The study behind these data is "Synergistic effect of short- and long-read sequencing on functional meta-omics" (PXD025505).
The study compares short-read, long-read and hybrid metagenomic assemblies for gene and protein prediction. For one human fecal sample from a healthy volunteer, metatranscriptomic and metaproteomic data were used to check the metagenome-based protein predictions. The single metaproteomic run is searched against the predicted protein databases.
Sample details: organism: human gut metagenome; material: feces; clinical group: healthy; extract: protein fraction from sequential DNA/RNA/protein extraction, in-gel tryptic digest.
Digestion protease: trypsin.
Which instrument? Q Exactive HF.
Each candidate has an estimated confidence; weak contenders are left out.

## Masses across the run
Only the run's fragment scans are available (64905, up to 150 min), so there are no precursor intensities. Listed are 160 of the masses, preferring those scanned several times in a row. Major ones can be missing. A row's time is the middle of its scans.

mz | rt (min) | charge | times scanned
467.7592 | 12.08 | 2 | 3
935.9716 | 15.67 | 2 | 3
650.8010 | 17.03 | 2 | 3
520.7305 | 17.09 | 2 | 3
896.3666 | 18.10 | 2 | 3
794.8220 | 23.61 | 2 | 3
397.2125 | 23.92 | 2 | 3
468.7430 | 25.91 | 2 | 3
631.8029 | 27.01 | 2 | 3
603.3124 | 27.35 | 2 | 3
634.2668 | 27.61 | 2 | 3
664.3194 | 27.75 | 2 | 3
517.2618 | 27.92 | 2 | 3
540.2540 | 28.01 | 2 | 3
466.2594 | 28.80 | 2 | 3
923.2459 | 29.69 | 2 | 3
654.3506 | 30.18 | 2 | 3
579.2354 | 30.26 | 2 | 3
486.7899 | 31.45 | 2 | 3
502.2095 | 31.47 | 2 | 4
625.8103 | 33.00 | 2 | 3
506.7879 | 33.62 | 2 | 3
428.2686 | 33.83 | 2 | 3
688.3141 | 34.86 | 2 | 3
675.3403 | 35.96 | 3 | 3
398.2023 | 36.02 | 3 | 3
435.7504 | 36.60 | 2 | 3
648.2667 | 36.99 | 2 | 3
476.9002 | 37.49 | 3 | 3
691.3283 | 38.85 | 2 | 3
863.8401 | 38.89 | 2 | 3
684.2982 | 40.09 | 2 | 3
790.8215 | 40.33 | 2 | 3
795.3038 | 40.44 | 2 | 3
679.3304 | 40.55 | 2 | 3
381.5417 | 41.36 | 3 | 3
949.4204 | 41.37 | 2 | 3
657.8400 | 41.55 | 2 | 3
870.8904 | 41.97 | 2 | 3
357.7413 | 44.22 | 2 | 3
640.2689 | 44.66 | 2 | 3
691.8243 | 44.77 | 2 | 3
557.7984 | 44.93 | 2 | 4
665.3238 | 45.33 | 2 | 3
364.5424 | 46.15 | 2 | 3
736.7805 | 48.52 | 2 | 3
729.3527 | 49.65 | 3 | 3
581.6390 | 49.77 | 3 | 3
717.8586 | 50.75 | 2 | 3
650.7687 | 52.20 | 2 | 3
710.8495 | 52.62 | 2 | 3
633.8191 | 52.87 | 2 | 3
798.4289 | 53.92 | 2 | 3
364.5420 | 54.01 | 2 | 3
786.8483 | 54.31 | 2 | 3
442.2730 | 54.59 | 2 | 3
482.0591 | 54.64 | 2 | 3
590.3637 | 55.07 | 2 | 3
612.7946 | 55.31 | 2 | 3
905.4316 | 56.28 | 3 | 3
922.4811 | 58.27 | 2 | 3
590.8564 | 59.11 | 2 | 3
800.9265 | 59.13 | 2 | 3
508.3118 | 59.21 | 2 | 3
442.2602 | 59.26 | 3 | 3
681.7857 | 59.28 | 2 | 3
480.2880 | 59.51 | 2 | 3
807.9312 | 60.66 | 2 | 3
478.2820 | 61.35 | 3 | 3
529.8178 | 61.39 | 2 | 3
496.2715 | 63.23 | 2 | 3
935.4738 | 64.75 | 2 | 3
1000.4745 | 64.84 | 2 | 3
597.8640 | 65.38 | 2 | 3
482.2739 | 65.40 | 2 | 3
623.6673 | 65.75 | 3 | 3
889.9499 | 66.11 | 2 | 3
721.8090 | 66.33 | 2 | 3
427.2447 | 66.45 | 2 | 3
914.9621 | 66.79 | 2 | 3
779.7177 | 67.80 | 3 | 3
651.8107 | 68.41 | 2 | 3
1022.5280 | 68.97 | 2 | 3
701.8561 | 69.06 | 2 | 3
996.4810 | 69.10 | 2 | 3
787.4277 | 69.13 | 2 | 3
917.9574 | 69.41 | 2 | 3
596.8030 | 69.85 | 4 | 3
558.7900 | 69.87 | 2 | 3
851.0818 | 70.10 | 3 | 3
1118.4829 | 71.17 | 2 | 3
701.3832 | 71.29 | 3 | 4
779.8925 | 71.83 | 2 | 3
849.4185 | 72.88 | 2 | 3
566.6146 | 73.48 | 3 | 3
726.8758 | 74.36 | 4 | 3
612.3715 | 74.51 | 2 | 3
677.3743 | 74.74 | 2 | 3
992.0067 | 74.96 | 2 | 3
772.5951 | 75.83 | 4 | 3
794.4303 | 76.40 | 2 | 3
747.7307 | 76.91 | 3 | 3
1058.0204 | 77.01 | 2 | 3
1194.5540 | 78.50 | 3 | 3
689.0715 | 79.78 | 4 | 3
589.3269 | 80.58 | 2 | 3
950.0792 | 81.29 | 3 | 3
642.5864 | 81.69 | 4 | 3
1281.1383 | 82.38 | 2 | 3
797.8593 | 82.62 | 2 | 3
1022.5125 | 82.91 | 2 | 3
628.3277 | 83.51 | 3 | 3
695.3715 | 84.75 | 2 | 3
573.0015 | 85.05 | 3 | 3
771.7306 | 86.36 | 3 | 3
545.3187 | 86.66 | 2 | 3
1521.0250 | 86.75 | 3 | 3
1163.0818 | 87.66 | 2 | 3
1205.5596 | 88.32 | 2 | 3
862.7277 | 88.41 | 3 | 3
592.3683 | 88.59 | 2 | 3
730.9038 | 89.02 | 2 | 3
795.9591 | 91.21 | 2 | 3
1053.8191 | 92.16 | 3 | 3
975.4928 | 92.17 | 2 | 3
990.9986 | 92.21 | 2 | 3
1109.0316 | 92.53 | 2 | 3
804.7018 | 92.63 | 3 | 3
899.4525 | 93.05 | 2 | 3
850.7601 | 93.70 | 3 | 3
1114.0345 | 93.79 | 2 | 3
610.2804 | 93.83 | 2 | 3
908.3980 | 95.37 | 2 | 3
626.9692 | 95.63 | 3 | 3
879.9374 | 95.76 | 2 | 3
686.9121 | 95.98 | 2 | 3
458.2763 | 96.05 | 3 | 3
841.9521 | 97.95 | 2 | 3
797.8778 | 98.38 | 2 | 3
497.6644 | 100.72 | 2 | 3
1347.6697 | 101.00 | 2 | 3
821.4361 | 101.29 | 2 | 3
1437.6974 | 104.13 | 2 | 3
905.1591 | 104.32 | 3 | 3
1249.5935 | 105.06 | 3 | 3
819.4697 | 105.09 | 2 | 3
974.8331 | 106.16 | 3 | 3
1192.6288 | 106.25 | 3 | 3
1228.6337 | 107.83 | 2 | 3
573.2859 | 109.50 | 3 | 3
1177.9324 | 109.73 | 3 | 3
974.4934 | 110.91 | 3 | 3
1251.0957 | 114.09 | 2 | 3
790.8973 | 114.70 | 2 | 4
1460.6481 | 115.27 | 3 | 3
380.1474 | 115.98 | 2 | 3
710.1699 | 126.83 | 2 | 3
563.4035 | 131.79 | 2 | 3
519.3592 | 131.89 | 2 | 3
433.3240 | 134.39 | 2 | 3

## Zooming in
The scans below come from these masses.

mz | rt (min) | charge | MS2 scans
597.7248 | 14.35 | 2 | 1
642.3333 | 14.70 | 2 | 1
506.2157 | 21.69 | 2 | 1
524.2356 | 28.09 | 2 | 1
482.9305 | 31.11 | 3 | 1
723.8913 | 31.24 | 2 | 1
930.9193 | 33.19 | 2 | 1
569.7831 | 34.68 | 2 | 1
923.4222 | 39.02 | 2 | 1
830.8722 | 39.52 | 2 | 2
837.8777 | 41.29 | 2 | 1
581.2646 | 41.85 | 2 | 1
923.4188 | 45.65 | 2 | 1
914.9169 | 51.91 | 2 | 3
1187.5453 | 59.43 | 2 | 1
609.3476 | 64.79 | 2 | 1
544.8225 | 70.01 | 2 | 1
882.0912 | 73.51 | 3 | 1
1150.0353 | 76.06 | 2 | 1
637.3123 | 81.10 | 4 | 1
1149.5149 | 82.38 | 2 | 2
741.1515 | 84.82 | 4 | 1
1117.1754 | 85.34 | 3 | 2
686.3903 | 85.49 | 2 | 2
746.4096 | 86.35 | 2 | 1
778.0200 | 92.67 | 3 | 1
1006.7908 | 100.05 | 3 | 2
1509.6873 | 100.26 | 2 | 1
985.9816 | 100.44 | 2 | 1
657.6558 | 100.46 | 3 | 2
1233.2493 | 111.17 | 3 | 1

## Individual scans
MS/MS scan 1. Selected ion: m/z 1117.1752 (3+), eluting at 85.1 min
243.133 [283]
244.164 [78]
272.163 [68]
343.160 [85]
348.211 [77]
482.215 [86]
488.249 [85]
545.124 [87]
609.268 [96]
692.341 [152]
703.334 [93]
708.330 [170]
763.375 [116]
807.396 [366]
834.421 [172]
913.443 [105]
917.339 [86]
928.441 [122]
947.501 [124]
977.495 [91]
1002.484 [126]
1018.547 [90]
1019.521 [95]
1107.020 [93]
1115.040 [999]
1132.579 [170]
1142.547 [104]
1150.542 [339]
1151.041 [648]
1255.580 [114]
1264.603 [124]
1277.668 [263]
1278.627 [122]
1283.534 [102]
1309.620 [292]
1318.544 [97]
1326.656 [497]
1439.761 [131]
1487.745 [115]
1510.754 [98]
Fragment assignments: {"y_4": 488.249, "y_6 +GF": 692.341, "y_7 +A": 763.375, "y_8 +A": 834.421, "y_9 +L": 947.501, "y_10 +A": 1018.547, "y_11 +N": 1132.579, "y_13 +GH": 1326.656, "y_14 +I": 1439.761, "y_15 +A": 1510.754, "y_18^2+ +SEE": 928.441, "b_2 +EL": 243.133, "y_13-NH3": 1309.620, "internal DNL": 343.160}
Proposed sequence: ELM(+15.99)NGC(+57.02)DNLDPAFSEEAIGHNALAAGFQGQR with an M+1 precursor
Confidence: likely
Lower-ranked matches: ELM(+15.99)N(+0.98)GC(+57.02)DNLDPAFSEEAIGHNALAAGFQGQR [unlikely]

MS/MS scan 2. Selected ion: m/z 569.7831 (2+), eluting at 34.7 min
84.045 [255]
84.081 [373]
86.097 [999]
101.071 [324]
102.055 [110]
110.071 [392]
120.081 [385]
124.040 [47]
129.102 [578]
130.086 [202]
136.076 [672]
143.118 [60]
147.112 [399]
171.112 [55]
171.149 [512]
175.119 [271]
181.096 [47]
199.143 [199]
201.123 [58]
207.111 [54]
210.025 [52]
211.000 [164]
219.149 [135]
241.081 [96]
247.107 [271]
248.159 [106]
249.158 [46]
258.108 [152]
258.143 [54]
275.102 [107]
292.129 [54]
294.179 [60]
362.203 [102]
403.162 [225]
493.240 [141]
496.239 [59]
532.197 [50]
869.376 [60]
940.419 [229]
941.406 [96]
Fragment assignments: {"y_1 +K": 147.112, "y_2 +F": 294.179, "y_4 +SD": 496.239, "y_7 +NQM": 869.376, "y_8 +A": 940.419, "b_2 +VV": 199.143, "y_1-H2O": 129.102, "y_1-NH3": 130.086, "a_2": 171.149, "Imm-Q-NH3": 84.045, "Imm-K-NH3": 84.081, "Imm-Q": 101.071, "Imm-F": 120.081}
Proposed sequence: VVANQMSDFK
Confidence: confident

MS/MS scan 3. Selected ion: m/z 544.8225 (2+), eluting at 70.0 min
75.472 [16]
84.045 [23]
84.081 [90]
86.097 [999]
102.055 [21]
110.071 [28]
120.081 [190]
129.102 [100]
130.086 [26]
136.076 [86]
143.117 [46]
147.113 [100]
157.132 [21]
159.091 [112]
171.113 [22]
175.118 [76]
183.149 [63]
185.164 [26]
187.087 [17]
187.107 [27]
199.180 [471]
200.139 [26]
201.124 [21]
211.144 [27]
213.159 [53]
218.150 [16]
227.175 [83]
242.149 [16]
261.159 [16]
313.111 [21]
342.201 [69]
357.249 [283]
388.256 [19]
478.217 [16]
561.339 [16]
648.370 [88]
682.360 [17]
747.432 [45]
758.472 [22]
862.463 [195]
Fragment assignments: {"y_1 +K": 147.113, "y_3 +PI": 357.249, "y_5 +GF": 561.339, "y_6 +S": 648.370, "y_7 +V": 747.432, "y_8 +D": 862.463, "b_2 +LI": 227.175, "b_3 +D": 342.201, "y_1-H2O": 129.102, "y_1-NH3": 130.086, "a_2": 199.180, "internal PI-CO": 183.149, "internal VS": 187.107, "internal PI": 211.144, "Imm-K-NH3": 84.081, "Imm-L/I": 86.097, "Imm-F": 120.081}
Proposed sequence: LIDVSGFPIK
Confidence: confident

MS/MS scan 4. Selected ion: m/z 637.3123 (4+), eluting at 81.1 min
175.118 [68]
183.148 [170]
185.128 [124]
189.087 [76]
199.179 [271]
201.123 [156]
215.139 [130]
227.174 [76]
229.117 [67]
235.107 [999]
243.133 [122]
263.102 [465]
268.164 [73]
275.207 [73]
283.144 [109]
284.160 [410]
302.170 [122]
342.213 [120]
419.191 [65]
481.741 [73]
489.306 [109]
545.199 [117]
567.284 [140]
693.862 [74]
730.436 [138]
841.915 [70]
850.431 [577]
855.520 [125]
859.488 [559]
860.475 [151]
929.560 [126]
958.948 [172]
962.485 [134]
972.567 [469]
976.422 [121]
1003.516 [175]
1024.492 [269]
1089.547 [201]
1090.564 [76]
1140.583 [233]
Fragment assignments: {"y_2 +KK": 275.207, "y_8": 1003.516, "y_9 +H": 1140.583, "y_11^2+ +FV": 693.862, "y_14^2+ +PSE": 850.431, "y_14^3+": 567.284, "y_16^2+ +GC(+57.02)": 958.948, "b_2 +DF": 263.102, "b_4 +VG": 419.191, "y_14-NH3^2+": 841.915, "a_2": 235.107, "internal GPL": 268.164}
Proposed sequence: DFVGPLGC(+57.02)PSEFVHEDIEELKK with an M+1 precursor
Confidence: probable

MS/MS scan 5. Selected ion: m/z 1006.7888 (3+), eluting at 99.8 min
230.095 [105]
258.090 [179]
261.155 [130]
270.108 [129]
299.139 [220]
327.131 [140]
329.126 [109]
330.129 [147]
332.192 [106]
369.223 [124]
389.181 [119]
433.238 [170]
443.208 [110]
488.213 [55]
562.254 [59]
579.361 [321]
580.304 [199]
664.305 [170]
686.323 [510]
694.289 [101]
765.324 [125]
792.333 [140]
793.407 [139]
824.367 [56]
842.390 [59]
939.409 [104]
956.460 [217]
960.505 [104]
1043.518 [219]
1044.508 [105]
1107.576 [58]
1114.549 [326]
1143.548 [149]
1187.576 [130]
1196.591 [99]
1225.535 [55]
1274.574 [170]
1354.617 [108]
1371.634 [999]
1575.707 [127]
Fragment assignments: {"y_2 +NK": 261.155, "y_3 +A": 332.192, "y_4 +T": 433.238, "y_5 +F": 580.304, "y_7 +NV": 793.407, "y_9 +SY": 1043.518, "y_10 +A": 1114.549, "y_11 +C(+57.02)": 1274.574, "y_12 +P": 1371.634, "y_12^2+": 686.323, "y_14 +GF": 1575.707, "b_2 +YY": 327.131, "b_7": 842.390, "b_11": 1225.535, "b_7-H2O": 824.367, "b_8-NH3": 939.409, "a_2": 299.139, "internal PC(+57.02)-CO": 230.095, "internal PC(+57.02)": 258.090, "internal PDG": 270.108, "internal PC(+57.02)A": 329.126, "internal PDGFA": 488.213}
Proposed sequence: YYTDSIVNPDGFAGFPC(+57.02)ASYNVFTANK
Confidence: confident

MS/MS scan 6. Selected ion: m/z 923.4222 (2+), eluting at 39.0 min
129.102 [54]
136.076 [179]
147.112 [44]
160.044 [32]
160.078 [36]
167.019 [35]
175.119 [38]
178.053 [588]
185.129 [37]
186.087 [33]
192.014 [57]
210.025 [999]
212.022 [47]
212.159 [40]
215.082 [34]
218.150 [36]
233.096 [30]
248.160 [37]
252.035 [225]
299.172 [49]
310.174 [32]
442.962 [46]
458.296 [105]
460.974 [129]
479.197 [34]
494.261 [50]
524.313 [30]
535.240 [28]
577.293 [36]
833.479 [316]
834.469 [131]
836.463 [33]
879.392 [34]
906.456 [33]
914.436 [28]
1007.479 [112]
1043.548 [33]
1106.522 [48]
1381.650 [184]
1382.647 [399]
Fragment assignments: {"y_1 +K": 147.112, "y_2 +T": 248.160, "y_4 +PI": 458.296, "y_7 +NM(+15.99)C(+57.02)": 879.392, "y_9 +VQ": 1106.522, "b_2 +MT": 233.096, "y_1-H2O": 129.102, "b_2-H2O": 215.082, "Imm-Y": 136.076}
Proposed sequence: MTYSQQVQNM(+15.99)C(+57.02)PITK with an M+1 precursor
Confidence: probable

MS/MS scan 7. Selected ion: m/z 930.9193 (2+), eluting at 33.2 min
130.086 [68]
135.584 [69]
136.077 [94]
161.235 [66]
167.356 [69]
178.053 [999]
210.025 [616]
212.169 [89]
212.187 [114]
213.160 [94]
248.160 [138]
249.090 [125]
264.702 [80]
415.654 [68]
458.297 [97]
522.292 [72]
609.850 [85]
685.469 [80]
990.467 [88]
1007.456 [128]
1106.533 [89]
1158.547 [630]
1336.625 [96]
Fragment assignments: {"y_2 +TK": 248.160, "y_4 +PI": 458.297, "y_8": 1007.456, "y_9 +V": 1106.533, "b_2 +M(+15.99)T": 249.090, "y_1-NH3": 130.086, "Imm-Y": 136.077}
Proposed sequence: M(+15.99)TYSQQVQNM(+15.99)C(+57.02)PITK
Confidence: probable

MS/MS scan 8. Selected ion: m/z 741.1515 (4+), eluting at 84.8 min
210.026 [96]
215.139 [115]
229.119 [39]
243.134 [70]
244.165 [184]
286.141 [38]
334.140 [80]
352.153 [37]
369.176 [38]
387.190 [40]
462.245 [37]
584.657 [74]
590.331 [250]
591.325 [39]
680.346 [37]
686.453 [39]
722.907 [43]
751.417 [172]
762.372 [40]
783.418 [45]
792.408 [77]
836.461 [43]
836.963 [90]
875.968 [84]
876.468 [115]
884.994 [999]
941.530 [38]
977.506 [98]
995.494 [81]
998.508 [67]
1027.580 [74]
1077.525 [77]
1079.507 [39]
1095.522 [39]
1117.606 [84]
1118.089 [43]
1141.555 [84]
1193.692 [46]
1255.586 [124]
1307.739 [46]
Fragment assignments: {"y_6": 686.453, "y_10": 1193.692, "y_11 +N": 1307.739, "y_12^2+ +H": 722.907, "y_13^2+ +G": 751.417, "y_15^2+ +GI": 836.461, "y_16^2+ +P": 884.994, "y_16^3+": 590.331, "y_17^2+ +I": 941.530, "b_2 +LT": 215.139, "b_4 +N(+0.98)G": 387.190, "b_10": 1079.507, "y_16-NH3^2+": 876.468, "b_4-H2O": 369.176, "internal EV": 229.119, "internal IE": 243.134, "internal N(+0.98)GI": 286.141, "internal PGIGH": 462.245, "y_15^2+ isotope": 836.963}
Proposed sequence: LTN(+0.98)GIEVTSYIPGIGHNLQEHSVVLIR with an M+1 precursor
Confidence: probable

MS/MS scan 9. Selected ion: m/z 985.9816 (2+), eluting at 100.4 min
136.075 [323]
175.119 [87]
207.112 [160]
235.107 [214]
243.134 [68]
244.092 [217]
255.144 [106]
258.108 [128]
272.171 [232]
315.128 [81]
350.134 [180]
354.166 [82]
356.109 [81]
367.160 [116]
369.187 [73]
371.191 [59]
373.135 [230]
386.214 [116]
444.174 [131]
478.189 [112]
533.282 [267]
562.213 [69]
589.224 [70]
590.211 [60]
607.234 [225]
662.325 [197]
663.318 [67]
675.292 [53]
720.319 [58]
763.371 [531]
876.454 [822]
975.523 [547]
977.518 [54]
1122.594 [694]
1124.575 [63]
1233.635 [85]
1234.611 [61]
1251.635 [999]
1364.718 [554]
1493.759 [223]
Fragment assignments: {"y_1 +R": 175.119, "y_2 +P": 272.171, "y_3 +N": 386.214, "y_4 +F": 533.282, "y_5 +E": 662.325, "y_6 +T": 763.371, "y_7 +I": 876.454, "y_8 +V": 975.523, "y_9 +F": 1122.594, "y_10 +E": 1251.635, "y_11 +I": 1364.718, "y_12 +E": 1493.759, "b_2 +YA": 235.107, "b_3 +D": 350.134, "b_4 +Q": 478.189, "b_5 +E": 607.234, "b_6 +I": 720.319, "y_2-NH3": 255.144, "y_3-NH3": 369.187, "y_10-H2O": 1233.635, "y_10-NH3": 1234.611, "b_5-H2O": 589.224, "b_5-NH3": 590.211, "a_2": 207.112, "internal EI": 243.134, "internal DQ": 244.092, "internal QE": 258.108, "internal ADQ": 315.128, "internal QEI": 371.191, "internal DQE": 373.135, "internal ADQE": 444.174, "Imm-Y": 136.075}
Proposed sequence: YADQEIEFVITEFNPR
Confidence: confident

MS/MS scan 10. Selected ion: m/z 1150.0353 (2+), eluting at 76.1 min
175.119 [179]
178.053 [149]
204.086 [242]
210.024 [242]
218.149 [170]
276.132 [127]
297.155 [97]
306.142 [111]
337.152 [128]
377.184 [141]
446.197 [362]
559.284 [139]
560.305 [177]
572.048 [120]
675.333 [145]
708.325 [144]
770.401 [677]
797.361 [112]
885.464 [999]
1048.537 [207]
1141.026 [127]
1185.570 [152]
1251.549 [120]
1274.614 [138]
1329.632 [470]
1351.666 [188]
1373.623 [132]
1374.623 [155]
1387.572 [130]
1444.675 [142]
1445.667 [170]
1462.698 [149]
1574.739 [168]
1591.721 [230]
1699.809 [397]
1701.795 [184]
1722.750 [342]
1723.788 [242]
Fragment assignments: {"y_2 +AK": 218.149, "y_5 +ENV": 560.305, "y_6 +D": 675.333, "y_8 +PI": 885.464, "y_9 +Y": 1048.537, "y_10 +H": 1185.570, "y_12 +GS": 1329.632, "y_13 +D": 1444.675, "y_14 +F": 1591.721, "y_15 +M": 1722.750, "b_3 +AGF": 276.132, "b_4 +T": 377.184, "b_7 +SIM": 708.325, "b_12": 1251.549, "y_7-H2O": 770.401, "y_14-NH3": 1574.739, "b_5-H2O": 446.197, "b_6-H2O": 559.284, "parent-H2O^2+": 1141.026, "internal GFT": 306.142, "y_13 isotope": 1445.667}
Proposed sequence: AGFTSIMFDGSHYPIDENVAK
Confidence: confident

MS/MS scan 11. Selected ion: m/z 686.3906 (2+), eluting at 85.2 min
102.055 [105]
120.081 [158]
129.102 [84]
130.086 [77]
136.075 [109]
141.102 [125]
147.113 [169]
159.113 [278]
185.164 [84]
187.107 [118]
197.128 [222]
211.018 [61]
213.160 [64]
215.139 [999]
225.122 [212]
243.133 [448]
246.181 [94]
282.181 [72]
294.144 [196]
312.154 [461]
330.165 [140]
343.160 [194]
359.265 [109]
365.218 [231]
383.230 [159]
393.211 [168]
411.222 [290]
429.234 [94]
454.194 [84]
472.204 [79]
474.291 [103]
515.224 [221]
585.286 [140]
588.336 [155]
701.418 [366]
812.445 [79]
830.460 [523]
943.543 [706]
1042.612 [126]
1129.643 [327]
Fragment assignments: {"y_1 +K": 147.113, "y_2 +V": 246.181, "y_3 +L": 359.265, "y_4 +D": 474.291, "y_5 +N": 588.336, "y_6 +L": 701.418, "y_7 +E": 830.460, "y_8 +L": 943.543, "y_9 +V": 1042.612, "y_10 +S": 1129.643, "b_2 +EL": 243.133, "b_3 +S": 330.165, "b_4 +V": 429.234, "y_1-H2O": 129.102, "y_1-NH3": 130.086, "y_7-H2O": 812.445, "b_2-H2O": 225.122, "b_3-H2O": 312.154, "b_4-H2O": 411.222, "a_1": 102.055, "a_2": 215.139, "internal SV-CO": 159.113, "internal VL-CO": 185.164, "internal SV": 187.107, "internal VL": 213.160, "internal LND": 343.160, "internal ELND": 472.204}
Proposed sequence: ELSVLELNDLVK
Confidence: confident

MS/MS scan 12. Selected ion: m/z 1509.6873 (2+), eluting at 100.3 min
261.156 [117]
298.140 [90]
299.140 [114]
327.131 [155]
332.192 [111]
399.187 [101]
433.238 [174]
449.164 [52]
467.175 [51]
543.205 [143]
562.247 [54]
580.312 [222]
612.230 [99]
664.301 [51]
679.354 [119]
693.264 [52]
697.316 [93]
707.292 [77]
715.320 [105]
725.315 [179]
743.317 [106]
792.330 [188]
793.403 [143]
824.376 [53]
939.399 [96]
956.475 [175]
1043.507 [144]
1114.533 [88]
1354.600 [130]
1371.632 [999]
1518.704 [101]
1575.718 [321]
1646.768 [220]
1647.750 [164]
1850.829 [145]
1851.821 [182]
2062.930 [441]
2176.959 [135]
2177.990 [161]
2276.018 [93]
The same neutral mass as scan 5, in a different charge state and at about the same time. Recurring here: scan 5's y_3, y_4, y_5, y_7, y_9, y_10, y_12 and y_14.
Fragment assignments: {"y_2 +NK": 261.156, "y_3 +A": 332.192, "y_4 +T": 433.238, "y_5 +F": 580.312, "y_7 +NV": 793.403, "y_8 +Y": 956.475, "y_9 +S": 1043.507, "y_10 +A": 1114.533, "y_12 +PC(+57.02)": 1371.632, "y_13 +F": 1518.704, "y_14 +G": 1575.718, "y_15 +A": 1646.768, "y_17 +GF": 1850.829, "y_19 +PD": 2062.930, "y_20 +N": 2176.959, "y_21 +V": 2276.018, "b_2 +YY": 327.131, "b_4 +TD": 543.205, "b_6 +SI": 743.317, "b_15": 1647.750, "b_5-H2O": 612.230, "b_6-H2O": 725.315, "b_7-H2O": 824.376, "b_8-NH3": 939.399, "b_12-H2O": 1354.600, "a_2": 299.140, "internal YTDS": 467.175, "internal PC(+57.02)ASYN": 693.264, "y_17 isotope": 1851.821}
Proposed sequence: YYTDSIVNPDGFAGFPC(+57.02)ASYNVFTANK
Confidence: confident

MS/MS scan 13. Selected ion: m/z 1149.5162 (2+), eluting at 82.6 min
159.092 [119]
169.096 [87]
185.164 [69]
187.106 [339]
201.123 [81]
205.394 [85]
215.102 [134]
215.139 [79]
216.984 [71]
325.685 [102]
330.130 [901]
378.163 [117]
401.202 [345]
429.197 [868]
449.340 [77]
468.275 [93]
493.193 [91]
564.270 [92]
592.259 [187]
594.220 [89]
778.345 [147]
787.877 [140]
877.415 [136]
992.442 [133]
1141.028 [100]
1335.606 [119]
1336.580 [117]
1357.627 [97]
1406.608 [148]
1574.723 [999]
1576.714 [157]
Fragment assignments: no assignments
Proposed sequence: unknown

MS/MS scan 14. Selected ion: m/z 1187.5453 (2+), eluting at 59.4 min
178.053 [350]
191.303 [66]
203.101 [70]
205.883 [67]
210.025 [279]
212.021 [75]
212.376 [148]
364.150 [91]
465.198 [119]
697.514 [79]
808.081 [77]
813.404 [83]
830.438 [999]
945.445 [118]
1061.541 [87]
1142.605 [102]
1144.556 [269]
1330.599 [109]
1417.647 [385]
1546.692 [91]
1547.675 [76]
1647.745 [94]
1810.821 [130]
Fragment assignments: {"y_7": 830.438, "y_8 +D": 945.445, "y_10 +AQ": 1144.556, "y_12 +SW": 1417.647, "y_13 +E": 1546.692, "y_14 +T": 1647.745, "y_15 +Y": 1810.821, "b_2 +TT": 203.101, "b_4 +FD": 465.198, "y_7-NH3": 813.404, "internal TFD": 364.150}
Proposed sequence: TTFDVYTESWAQDPSQENKK
Confidence: probable

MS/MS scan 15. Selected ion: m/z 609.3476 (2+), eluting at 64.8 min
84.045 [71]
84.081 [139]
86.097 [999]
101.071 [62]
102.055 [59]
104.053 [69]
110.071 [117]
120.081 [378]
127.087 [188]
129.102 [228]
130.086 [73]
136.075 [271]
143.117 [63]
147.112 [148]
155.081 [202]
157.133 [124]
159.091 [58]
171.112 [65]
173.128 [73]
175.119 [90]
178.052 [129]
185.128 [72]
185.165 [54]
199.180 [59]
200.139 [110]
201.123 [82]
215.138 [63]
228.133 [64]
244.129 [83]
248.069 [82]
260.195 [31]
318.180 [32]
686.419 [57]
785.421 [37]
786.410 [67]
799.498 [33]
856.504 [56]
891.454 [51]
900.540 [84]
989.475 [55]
Fragment assignments: {"y_1 +K": 147.112, "y_2 +L": 260.195, "y_6": 686.419, "y_7 +L": 799.498, "y_8 +T": 900.540, "b_2 +GP": 155.081, "y_1-H2O": 129.102, "y_1-NH3": 130.086, "a_2": 127.087, "internal AL-CO": 157.133, "internal AL": 185.128, "internal LN-CO": 200.139, "internal TL": 215.138, "internal LN": 228.133, "Imm-Q-NH3": 84.045, "Imm-K-NH3": 84.081, "Imm-L/I": 86.097, "Imm-Q": 101.071, "Imm-Y": 136.075}
Proposed sequence: GPYTLNLQALK
Confidence: confident

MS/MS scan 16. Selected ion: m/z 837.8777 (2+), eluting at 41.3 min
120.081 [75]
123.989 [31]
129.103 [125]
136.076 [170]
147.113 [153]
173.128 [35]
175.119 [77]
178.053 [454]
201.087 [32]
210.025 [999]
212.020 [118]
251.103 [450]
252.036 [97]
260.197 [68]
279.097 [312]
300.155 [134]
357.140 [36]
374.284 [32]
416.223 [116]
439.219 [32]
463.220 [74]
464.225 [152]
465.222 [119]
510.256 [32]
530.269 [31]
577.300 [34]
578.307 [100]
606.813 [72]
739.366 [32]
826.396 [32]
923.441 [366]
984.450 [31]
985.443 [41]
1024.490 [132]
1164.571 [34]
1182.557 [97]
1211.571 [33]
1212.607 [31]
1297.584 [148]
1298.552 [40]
Fragment assignments: no assignments
Proposed sequence: none found

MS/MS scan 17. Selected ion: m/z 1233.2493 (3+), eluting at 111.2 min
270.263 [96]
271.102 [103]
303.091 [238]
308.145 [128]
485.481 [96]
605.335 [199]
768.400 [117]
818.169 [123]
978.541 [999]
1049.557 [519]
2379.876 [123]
Fragment assignments: {"y_5": 605.335, "y_6 +Y": 768.400, "y_8 +PI": 978.541, "y_9 +A": 1049.557}
Proposed sequence: FDSNSLSNN(+0.98)GTSSSTGNIWAFVTQMAPIYPAYVR with an M+1 precursor
Confidence: unlikely
Lower-ranked matches: FDSNSLSNNGTSSSTGN(+0.98)IWAFVTQMAPIYPAYVR with an M+1 precursor [unlikely]; FDSN(+0.98)SLSNNGTSSSTGNIWAFVTQMAPIYPAYVR with an M+1 precursor [unlikely]; FDSNSLSN(+0.98)NGTSSSTGNIWAFVTQMAPIYPAYVR with an M+1 precursor [unlikely]

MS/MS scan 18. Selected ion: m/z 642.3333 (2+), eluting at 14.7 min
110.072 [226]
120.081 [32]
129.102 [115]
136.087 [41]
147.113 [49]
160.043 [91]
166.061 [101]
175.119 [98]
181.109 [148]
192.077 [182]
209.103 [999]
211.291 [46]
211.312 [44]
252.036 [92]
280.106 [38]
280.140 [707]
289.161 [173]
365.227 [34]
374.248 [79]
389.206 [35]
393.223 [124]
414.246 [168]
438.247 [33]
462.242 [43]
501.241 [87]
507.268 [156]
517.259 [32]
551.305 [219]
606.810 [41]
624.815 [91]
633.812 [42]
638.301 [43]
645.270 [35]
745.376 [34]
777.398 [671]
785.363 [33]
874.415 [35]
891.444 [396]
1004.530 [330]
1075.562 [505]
Fragment assignments: {"y_1 +R": 175.119, "y_4 +PAA": 414.246, "y_5 +H": 551.305, "y_7 +PE": 777.398, "y_7^2+": 389.206, "y_8 +N": 891.444, "y_9 +L": 1004.530, "y_10 +A": 1075.562, "y_11^2+ +H": 606.810, "b_2 +AH": 209.103, "b_3 +A": 280.140, "b_4 +L": 393.223, "b_5 +N": 507.268, "y_8-NH3": 874.415, "a_2": 181.109, "a_4": 365.227, "parent-NH3^2+": 633.812, "Imm-H": 110.072}
Proposed sequence: AHALNPEHPAAR
Confidence: confident

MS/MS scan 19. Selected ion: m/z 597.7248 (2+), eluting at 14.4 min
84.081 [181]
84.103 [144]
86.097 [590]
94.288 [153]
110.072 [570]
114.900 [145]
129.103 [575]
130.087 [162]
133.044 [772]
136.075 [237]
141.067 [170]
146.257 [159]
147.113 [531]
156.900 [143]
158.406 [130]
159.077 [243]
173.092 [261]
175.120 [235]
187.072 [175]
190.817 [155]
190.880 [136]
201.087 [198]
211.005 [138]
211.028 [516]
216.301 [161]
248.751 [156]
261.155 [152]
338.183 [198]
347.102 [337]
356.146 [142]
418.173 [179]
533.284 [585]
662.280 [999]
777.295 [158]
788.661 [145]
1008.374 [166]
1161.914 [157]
Fragment assignments: {"y_1 +K": 147.113, "y_5": 662.280, "y_6 +D": 777.295, "y_8 +C(+57.02)A": 1008.374, "b_2 +GE": 187.072, "b_3 +C(+57.02)": 347.102, "y_1-H2O": 129.103, "y_1-NH3": 130.087, "y_3-H2O": 418.173, "a_2": 159.077, "internal PEE": 356.146, "Imm-K-NH3": 84.081, "Imm-C(cam)": 133.044}
Proposed sequence: GEC(+57.02)ADPEEC(+57.02)K
Confidence: confident

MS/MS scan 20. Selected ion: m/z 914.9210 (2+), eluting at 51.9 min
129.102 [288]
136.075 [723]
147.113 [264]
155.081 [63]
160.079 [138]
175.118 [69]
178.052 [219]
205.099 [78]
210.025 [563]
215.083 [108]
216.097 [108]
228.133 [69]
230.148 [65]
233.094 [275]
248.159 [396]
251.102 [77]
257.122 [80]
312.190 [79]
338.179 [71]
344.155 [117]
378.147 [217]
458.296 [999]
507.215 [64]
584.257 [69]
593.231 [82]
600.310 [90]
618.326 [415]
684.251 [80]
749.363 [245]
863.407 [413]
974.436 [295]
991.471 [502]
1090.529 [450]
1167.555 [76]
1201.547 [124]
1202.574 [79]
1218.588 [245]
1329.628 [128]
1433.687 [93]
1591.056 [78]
Fragment assignments: {"y_1 +K": 147.113, "y_2 +T": 248.159, "y_4 +PI": 458.296, "y_5 +C(+57.02)": 618.326, "y_6 +M": 749.363, "y_7 +N": 863.407, "y_8 +Q": 991.471, "y_9 +V": 1090.529, "y_10 +Q": 1218.588, "y_12 +SQ": 1433.687, "b_2 +MT": 233.094, "y_1-H2O": 129.102, "y_2-H2O": 230.148, "y_5-H2O": 600.310, "y_8-NH3": 974.436, "y_10-NH3": 1201.547, "y_11-NH3": 1329.628, "b_2-H2O": 215.083, "b_3-H2O": 378.147, "b_5-H2O": 593.231, "a_2": 205.099, "internal SQ": 216.097, "internal QV": 228.133, "internal YS": 251.102, "internal QQ": 257.122, "internal PIT": 312.190, "internal SQQ": 344.155, "internal YSQQ": 507.215, "Imm-Y": 136.075}
Proposed sequence: MTYSQQVQNMC(+57.02)PITK
Confidence: confident

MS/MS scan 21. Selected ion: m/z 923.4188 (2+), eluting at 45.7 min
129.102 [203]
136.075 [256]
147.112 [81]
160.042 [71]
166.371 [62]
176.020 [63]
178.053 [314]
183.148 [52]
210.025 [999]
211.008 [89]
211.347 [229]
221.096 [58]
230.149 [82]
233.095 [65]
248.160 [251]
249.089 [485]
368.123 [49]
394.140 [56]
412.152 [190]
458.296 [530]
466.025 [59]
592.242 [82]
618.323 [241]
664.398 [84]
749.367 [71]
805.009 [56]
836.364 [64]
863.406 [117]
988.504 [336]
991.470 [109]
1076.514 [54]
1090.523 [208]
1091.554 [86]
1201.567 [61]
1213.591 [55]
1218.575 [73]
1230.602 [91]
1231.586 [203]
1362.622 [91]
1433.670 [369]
Fragment assignments: {"y_1 +K": 147.112, "y_2 +T": 248.160, "y_4 +PI": 458.296, "y_5 +C(+57.02)": 618.323, "y_6 +M": 749.367, "y_7 +N": 863.406, "y_8 +Q": 991.470, "y_9 +V": 1090.523, "y_10 +Q": 1218.575, "y_12 +SQ": 1433.670, "b_2 +M(+15.99)T": 249.089, "b_3 +Y": 412.152, "y_1-H2O": 129.102, "y_2-H2O": 230.149, "y_10-NH3": 1201.567, "b_3-H2O": 394.140, "b_7-H2O": 836.364, "a_2": 221.096, "Imm-Y": 136.075}
Proposed sequence: M(+15.99)TYSQQVQNMC(+57.02)PITK with an M+1 precursor
Confidence: confident

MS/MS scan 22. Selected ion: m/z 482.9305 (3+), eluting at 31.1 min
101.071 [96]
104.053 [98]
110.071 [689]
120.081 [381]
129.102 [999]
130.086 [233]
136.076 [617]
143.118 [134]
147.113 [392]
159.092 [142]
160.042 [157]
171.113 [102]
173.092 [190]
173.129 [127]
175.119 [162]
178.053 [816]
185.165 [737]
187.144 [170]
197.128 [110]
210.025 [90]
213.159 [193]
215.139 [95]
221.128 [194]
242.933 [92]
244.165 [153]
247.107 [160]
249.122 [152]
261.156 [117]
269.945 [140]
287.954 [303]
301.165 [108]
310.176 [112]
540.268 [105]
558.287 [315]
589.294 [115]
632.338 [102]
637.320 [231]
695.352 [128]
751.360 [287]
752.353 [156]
Fragment assignments: {"y_1 +K": 147.113, "y_2 +N": 261.156, "y_5 +PEA": 558.287, "y_6 +H": 695.352, "y_1-H2O": 129.102, "y_1-NH3": 130.086, "y_5-H2O": 540.268, "Imm-H": 110.071, "Imm-F": 120.081, "Imm-Y": 136.076}
Proposed sequence: KYTFLVHPEANK
Confidence: probable

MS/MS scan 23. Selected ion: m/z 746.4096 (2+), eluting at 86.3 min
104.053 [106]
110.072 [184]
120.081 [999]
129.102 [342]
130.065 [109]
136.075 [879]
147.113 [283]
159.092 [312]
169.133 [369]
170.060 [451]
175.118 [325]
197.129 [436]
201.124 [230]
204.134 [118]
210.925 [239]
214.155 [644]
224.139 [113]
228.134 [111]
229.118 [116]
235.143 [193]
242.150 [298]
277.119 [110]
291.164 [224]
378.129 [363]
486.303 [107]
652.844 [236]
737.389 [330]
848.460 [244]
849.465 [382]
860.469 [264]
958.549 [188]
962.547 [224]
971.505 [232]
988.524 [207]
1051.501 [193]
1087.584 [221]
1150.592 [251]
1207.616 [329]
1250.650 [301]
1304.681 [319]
Fragment assignments: {"y_1 +K": 147.113, "y_2 +G": 204.134, "y_3 +S": 291.164, "y_8": 860.469, "y_9 +Q": 988.524, "y_10 +V": 1087.584, "y_11 +Y": 1250.650, "b_2 +QI": 242.150, "y_1-H2O": 129.102, "y_9-NH3": 971.505, "b_2-H2O": 224.139, "a_2": 214.155, "parent-H2O^2+": 737.389, "Imm-Y": 136.075}
Proposed sequence: QIYVQIIDDLSGK
Confidence: confident

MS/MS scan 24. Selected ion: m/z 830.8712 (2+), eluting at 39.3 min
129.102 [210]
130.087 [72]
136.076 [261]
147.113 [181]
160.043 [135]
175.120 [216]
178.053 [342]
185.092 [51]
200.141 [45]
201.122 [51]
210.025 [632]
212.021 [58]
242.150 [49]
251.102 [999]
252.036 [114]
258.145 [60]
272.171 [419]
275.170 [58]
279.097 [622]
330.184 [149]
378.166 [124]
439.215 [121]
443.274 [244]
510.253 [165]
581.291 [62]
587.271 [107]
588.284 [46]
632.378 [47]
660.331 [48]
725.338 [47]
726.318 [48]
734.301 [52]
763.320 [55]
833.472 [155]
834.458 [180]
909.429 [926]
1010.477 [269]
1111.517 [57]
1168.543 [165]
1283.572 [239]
Fragment assignments: {"y_1 +K": 147.113, "y_3 +YE": 439.215, "y_4 +A": 510.253, "y_5 +A": 581.291, "y_7 +GS": 725.338, "y_9 +PS": 909.429, "y_10 +T": 1010.477, "y_11 +T": 1111.517, "y_12 +G": 1168.543, "y_13 +D": 1283.572, "b_2 +DY": 279.097, "b_3 +V": 378.166, "y_1-H2O": 129.102, "y_1-NH3": 130.087, "y_2-H2O": 258.145, "b_7-H2O": 734.301, "a_2": 251.102, "internal PS": 185.092, "Imm-Y": 136.076}
Proposed sequence: DYVDGTTPSGSAAYEK
Confidence: confident

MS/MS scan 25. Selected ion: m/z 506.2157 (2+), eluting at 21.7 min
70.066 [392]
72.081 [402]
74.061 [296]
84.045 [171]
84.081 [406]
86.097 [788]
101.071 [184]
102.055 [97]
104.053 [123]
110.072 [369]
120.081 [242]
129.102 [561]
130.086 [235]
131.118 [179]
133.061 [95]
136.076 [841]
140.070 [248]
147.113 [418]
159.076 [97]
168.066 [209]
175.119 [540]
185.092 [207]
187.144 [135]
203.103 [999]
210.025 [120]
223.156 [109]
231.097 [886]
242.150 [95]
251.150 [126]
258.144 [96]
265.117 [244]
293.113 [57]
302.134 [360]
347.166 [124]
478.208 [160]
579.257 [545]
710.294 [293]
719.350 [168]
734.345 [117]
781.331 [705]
Fragment assignments: {"y_1 +R": 175.119, "y_3 +GD": 347.166, "y_4 +M": 478.208, "y_5 +T": 579.257, "y_6 +M": 710.294, "y_7 +A": 781.331, "b_2 +TE": 231.097, "b_3 +A": 302.134, "a_1": 74.061, "a_2": 203.103, "Imm-E-H2O": 84.045, "Imm-E": 102.055, "Imm-M": 104.053}
Proposed sequence: TEAMTMGDR
Confidence: confident

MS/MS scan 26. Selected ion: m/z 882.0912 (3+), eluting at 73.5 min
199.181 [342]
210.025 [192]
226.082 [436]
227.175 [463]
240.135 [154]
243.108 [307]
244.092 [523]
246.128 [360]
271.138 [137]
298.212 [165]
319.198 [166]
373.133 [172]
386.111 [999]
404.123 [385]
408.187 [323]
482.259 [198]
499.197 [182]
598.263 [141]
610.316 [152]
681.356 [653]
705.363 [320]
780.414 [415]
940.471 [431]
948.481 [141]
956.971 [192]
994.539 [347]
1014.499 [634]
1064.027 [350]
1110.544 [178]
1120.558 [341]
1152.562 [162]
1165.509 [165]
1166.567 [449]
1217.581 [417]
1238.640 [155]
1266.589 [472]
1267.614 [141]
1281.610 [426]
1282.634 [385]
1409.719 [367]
Fragment assignments: {"y_3 +TAK": 319.198, "y_4 +Y": 482.259, "y_5 +Q": 610.316, "y_6 +A": 681.356, "y_7 +V": 780.414, "y_9 +LT": 994.539, "y_12 +DGD": 1281.610, "y_13 +K": 1409.719, "y_13^2+": 705.363, "y_17^2+": 956.971, "y_18^2+ +D": 1014.499, "y_19^2+ +V": 1064.027, "y_20^2+ +L": 1120.558, "b_2 +EN": 244.092, "b_3 +C(+57.02)": 404.123, "y_17-NH3^2+": 948.481, "b_2-H2O": 226.082, "b_3-H2O": 386.111, "b_4-H2O": 499.197, "b_5-H2O": 598.263, "internal DQE": 373.133}
Proposed sequence: ENC(+57.02)LVDQEFVKDGDLTVAQYTAK with an M+1 precursor
Confidence: confident

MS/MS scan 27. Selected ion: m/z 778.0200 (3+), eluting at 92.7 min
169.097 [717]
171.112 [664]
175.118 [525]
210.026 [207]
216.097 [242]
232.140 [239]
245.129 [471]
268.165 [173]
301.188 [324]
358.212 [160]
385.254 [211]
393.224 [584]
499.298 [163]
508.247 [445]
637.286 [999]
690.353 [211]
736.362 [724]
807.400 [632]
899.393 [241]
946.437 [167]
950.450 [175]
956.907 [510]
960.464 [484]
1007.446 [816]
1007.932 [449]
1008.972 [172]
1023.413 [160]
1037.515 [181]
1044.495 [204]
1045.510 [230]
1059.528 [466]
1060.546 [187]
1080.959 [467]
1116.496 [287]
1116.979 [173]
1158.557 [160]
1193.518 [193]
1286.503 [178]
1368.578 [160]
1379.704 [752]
Fragment assignments: {"y_1 +R": 175.118, "y_3 +AF": 393.224, "y_4 +D": 508.247, "y_5 +E": 637.286, "y_6 +V": 736.362, "y_7 +A": 807.400, "y_12": 1368.578, "y_15^2+ +LC(+57.02)R": 899.393, "y_16^2+ +D": 956.907, "y_17^2+ +T": 1007.446, "y_18^2+ +F": 1080.959, "y_19^2+ +A": 1116.496, "b_2 +VA": 171.112, "b_10": 1193.518, "b_8-NH3": 946.437}
Proposed sequence: VAFTDLC(+57.02)RDDMAEAVEDAFR with an M+1 precursor
Confidence: confident

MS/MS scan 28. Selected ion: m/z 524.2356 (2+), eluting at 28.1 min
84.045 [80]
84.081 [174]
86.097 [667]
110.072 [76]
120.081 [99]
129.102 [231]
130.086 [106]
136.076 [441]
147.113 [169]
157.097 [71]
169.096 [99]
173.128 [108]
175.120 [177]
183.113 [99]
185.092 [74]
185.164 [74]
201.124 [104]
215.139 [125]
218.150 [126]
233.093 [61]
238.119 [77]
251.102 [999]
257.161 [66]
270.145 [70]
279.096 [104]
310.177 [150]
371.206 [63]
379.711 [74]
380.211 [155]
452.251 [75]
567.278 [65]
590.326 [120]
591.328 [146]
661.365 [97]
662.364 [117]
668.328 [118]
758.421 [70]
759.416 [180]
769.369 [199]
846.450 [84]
Fragment assignments: {"y_1 +K": 147.113, "y_2 +A": 218.150, "y_4 +AY": 452.251, "y_5 +D": 567.278, "y_6 +T": 668.328, "y_7 +T": 769.369, "b_2 +DY": 279.096, "y_1-H2O": 129.102, "y_1-NH3": 130.086, "y_2-NH3": 201.124, "a_2": 251.102, "Imm-K-NH3": 84.081, "Imm-Y": 136.076}
Proposed sequence: DYTTDAYAK
Confidence: confident

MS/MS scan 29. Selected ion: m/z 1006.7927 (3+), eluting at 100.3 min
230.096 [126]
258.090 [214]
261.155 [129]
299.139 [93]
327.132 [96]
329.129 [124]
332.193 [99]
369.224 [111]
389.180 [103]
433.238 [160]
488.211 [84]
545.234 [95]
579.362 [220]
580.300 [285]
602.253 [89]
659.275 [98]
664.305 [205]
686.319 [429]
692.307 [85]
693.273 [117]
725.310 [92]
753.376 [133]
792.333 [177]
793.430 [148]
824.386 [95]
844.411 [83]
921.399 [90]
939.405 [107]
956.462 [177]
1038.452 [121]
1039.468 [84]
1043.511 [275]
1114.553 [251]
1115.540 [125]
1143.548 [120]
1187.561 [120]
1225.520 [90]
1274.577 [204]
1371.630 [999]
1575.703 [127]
The same neutral mass as scan 12, at another charge and at about the same time. The peaks in common include that scan's b_2, y_2, y_3, y_4, y_9, y_10 and y_12.
Fragment assignments: {"y_2 +NK": 261.155, "y_3 +A": 332.193, "y_4 +T": 433.238, "y_9": 1043.511, "y_10 +A": 1114.553, "y_11 +C(+57.02)": 1274.577, "y_12 +P": 1371.630, "y_12^2+": 686.319, "b_2 +YY": 327.132, "b_6-H2O": 725.310, "b_7-H2O": 824.386, "b_8-NH3": 939.405, "a_2": 299.139, "internal PC(+57.02)-CO": 230.096, "internal PC(+57.02)": 258.090, "internal PC(+57.02)A": 329.129, "internal PDGFA": 488.211, "internal PDGFAG": 545.234}
Proposed sequence: YYTDSIVNPDGFAGFPC(+57.02)ASYNVFTANK
Confidence: probable

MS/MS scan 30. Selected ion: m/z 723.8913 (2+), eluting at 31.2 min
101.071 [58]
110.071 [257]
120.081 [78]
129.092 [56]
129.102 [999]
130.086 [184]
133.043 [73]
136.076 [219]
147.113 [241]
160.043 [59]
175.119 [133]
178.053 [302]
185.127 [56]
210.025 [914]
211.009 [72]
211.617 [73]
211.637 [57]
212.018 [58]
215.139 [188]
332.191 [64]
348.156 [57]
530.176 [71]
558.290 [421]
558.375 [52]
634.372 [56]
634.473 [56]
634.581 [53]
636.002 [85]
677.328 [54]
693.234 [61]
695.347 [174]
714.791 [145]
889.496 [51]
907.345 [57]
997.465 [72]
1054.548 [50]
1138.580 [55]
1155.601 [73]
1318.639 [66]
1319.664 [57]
The same neutral mass as scan 22, at another charge and at about the same time. The peaks in common include that scan's y_1, y_5 and y_6.
Fragment assignments: {"y_1 +K": 147.113, "y_3 +AN": 332.191, "y_5 +PE": 558.290, "y_6 +H": 695.347, "y_9 +FLV": 1054.548, "y_10 +T": 1155.601, "b_7": 889.496, "y_1-H2O": 129.102, "y_1-NH3": 130.086, "y_6-H2O": 677.328, "y_10-NH3": 1138.580, "Imm-H": 110.071, "Imm-F": 120.081, "Imm-Y": 136.076}
Proposed sequence: KYTFLVHPEANK
Confidence: confident

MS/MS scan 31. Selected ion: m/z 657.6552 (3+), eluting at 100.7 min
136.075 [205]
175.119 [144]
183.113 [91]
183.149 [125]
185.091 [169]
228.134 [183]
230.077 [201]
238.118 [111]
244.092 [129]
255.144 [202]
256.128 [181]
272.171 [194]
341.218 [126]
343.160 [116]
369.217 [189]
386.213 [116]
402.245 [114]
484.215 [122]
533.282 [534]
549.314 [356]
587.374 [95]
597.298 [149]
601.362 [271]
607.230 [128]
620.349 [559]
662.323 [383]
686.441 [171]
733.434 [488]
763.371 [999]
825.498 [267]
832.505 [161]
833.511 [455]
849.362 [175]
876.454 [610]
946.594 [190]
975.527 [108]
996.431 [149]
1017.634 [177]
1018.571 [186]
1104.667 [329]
The same neutral mass as scan 9, in a different charge state and at about the same time. The peaks in common include scan 9's y_1, y_2, y_3, y_4, y_5, y_6, y_7 and y_8.
Fragment assignments: {"y_1 +R": 175.119, "y_2 +P": 272.171, "y_3 +N": 386.213, "y_4 +F": 533.282, "y_5 +E": 662.323, "y_6 +T": 763.371, "y_7 +I": 876.454, "y_8 +V": 975.527, "b_5": 607.230, "b_7 +IE": 849.362, "b_8 +F": 996.431, "y_2-NH3": 255.144, "internal DQ": 244.092, "Imm-Y": 136.075}
Proposed sequence: YADQEIEFVITEFNPR
Confidence: confident

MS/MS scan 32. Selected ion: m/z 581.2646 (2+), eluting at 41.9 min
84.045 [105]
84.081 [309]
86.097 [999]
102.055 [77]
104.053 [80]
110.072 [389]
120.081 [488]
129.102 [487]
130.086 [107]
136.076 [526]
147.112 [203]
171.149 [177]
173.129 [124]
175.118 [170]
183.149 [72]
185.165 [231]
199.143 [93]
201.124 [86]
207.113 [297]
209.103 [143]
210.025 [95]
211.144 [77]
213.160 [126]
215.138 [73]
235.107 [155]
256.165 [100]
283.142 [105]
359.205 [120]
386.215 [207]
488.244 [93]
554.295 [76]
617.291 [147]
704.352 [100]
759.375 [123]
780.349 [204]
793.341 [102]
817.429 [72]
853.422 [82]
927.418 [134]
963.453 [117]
Fragment assignments: {"y_1 +R": 175.118, "y_3 +PS": 359.205, "y_4 +E": 488.244, "y_5 +E": 617.291, "y_6 +Y": 780.349, "y_7 +F": 927.418, "b_2 +AY": 235.107, "a_2": 207.113, "Imm-E-H2O": 84.045, "Imm-E": 102.055, "Imm-F": 120.081, "Imm-Y": 136.076}
Proposed sequence: AYFYEEPSR
Confidence: confident

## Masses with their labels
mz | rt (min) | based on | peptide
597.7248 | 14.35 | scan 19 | GEC(+57.02)ADPEEC(+57.02)K
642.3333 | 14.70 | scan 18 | AHALNPEHPAAR
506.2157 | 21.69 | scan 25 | TEAMTMGDR
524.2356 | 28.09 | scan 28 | DYTTDAYAK
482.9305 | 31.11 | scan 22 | KYTFLVHPEANK
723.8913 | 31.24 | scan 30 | KYTFLVHPEANK
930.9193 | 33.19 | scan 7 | M(+15.99)TYSQQVQNM(+15.99)C(+57.02)PITK
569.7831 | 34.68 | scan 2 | VVANQMSDFK
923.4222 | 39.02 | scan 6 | MTYSQQVQNM(+15.99)C(+57.02)PITK with an M+1 precursor
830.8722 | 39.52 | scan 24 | DYVDGTTPSGSAAYEK
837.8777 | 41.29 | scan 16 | no label
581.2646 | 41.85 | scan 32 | AYFYEEPSR
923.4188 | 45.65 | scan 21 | M(+15.99)TYSQQVQNMC(+57.02)PITK with an M+1 precursor
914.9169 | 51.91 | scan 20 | MTYSQQVQNMC(+57.02)PITK
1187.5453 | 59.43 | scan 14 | TTFDVYTESWAQDPSQENKK
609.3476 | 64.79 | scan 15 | GPYTLNLQALK
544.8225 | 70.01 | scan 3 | LIDVSGFPIK
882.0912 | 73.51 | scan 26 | ENC(+57.02)LVDQEFVKDGDLTVAQYTAK with an M+1 precursor
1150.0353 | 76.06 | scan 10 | AGFTSIMFDGSHYPIDENVAK
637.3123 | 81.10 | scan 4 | DFVGPLGC(+57.02)PSEFVHEDIEELKK with an M+1 precursor
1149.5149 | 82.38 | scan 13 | no label
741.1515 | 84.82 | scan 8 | LTN(+0.98)GIEVTSYIPGIGHNLQEHSVVLIR with an M+1 precursor
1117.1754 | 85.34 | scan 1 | ELM(+15.99)NGC(+57.02)DNLDPAFSEEAIGHNALAAGFQGQR with an M+1 precursor (uncertain)
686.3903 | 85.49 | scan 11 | ELSVLELNDLVK
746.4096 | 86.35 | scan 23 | QIYVQIIDDLSGK
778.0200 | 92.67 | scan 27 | VAFTDLC(+57.02)RDDMAEAVEDAFR with an M+1 precursor
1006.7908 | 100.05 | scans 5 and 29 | YYTDSIVNPDGFAGFPC(+57.02)ASYNVFTANK
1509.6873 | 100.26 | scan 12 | YYTDSIVNPDGFAGFPC(+57.02)ASYNVFTANK
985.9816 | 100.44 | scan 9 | YADQEIEFVITEFNPR
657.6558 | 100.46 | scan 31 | YADQEIEFVITEFNPR
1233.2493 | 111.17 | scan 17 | FDSNSLSNN(+0.98)GTSSSTGNIWAFVTQMAPIYPAYVR with an M+1 precursor (only a guess)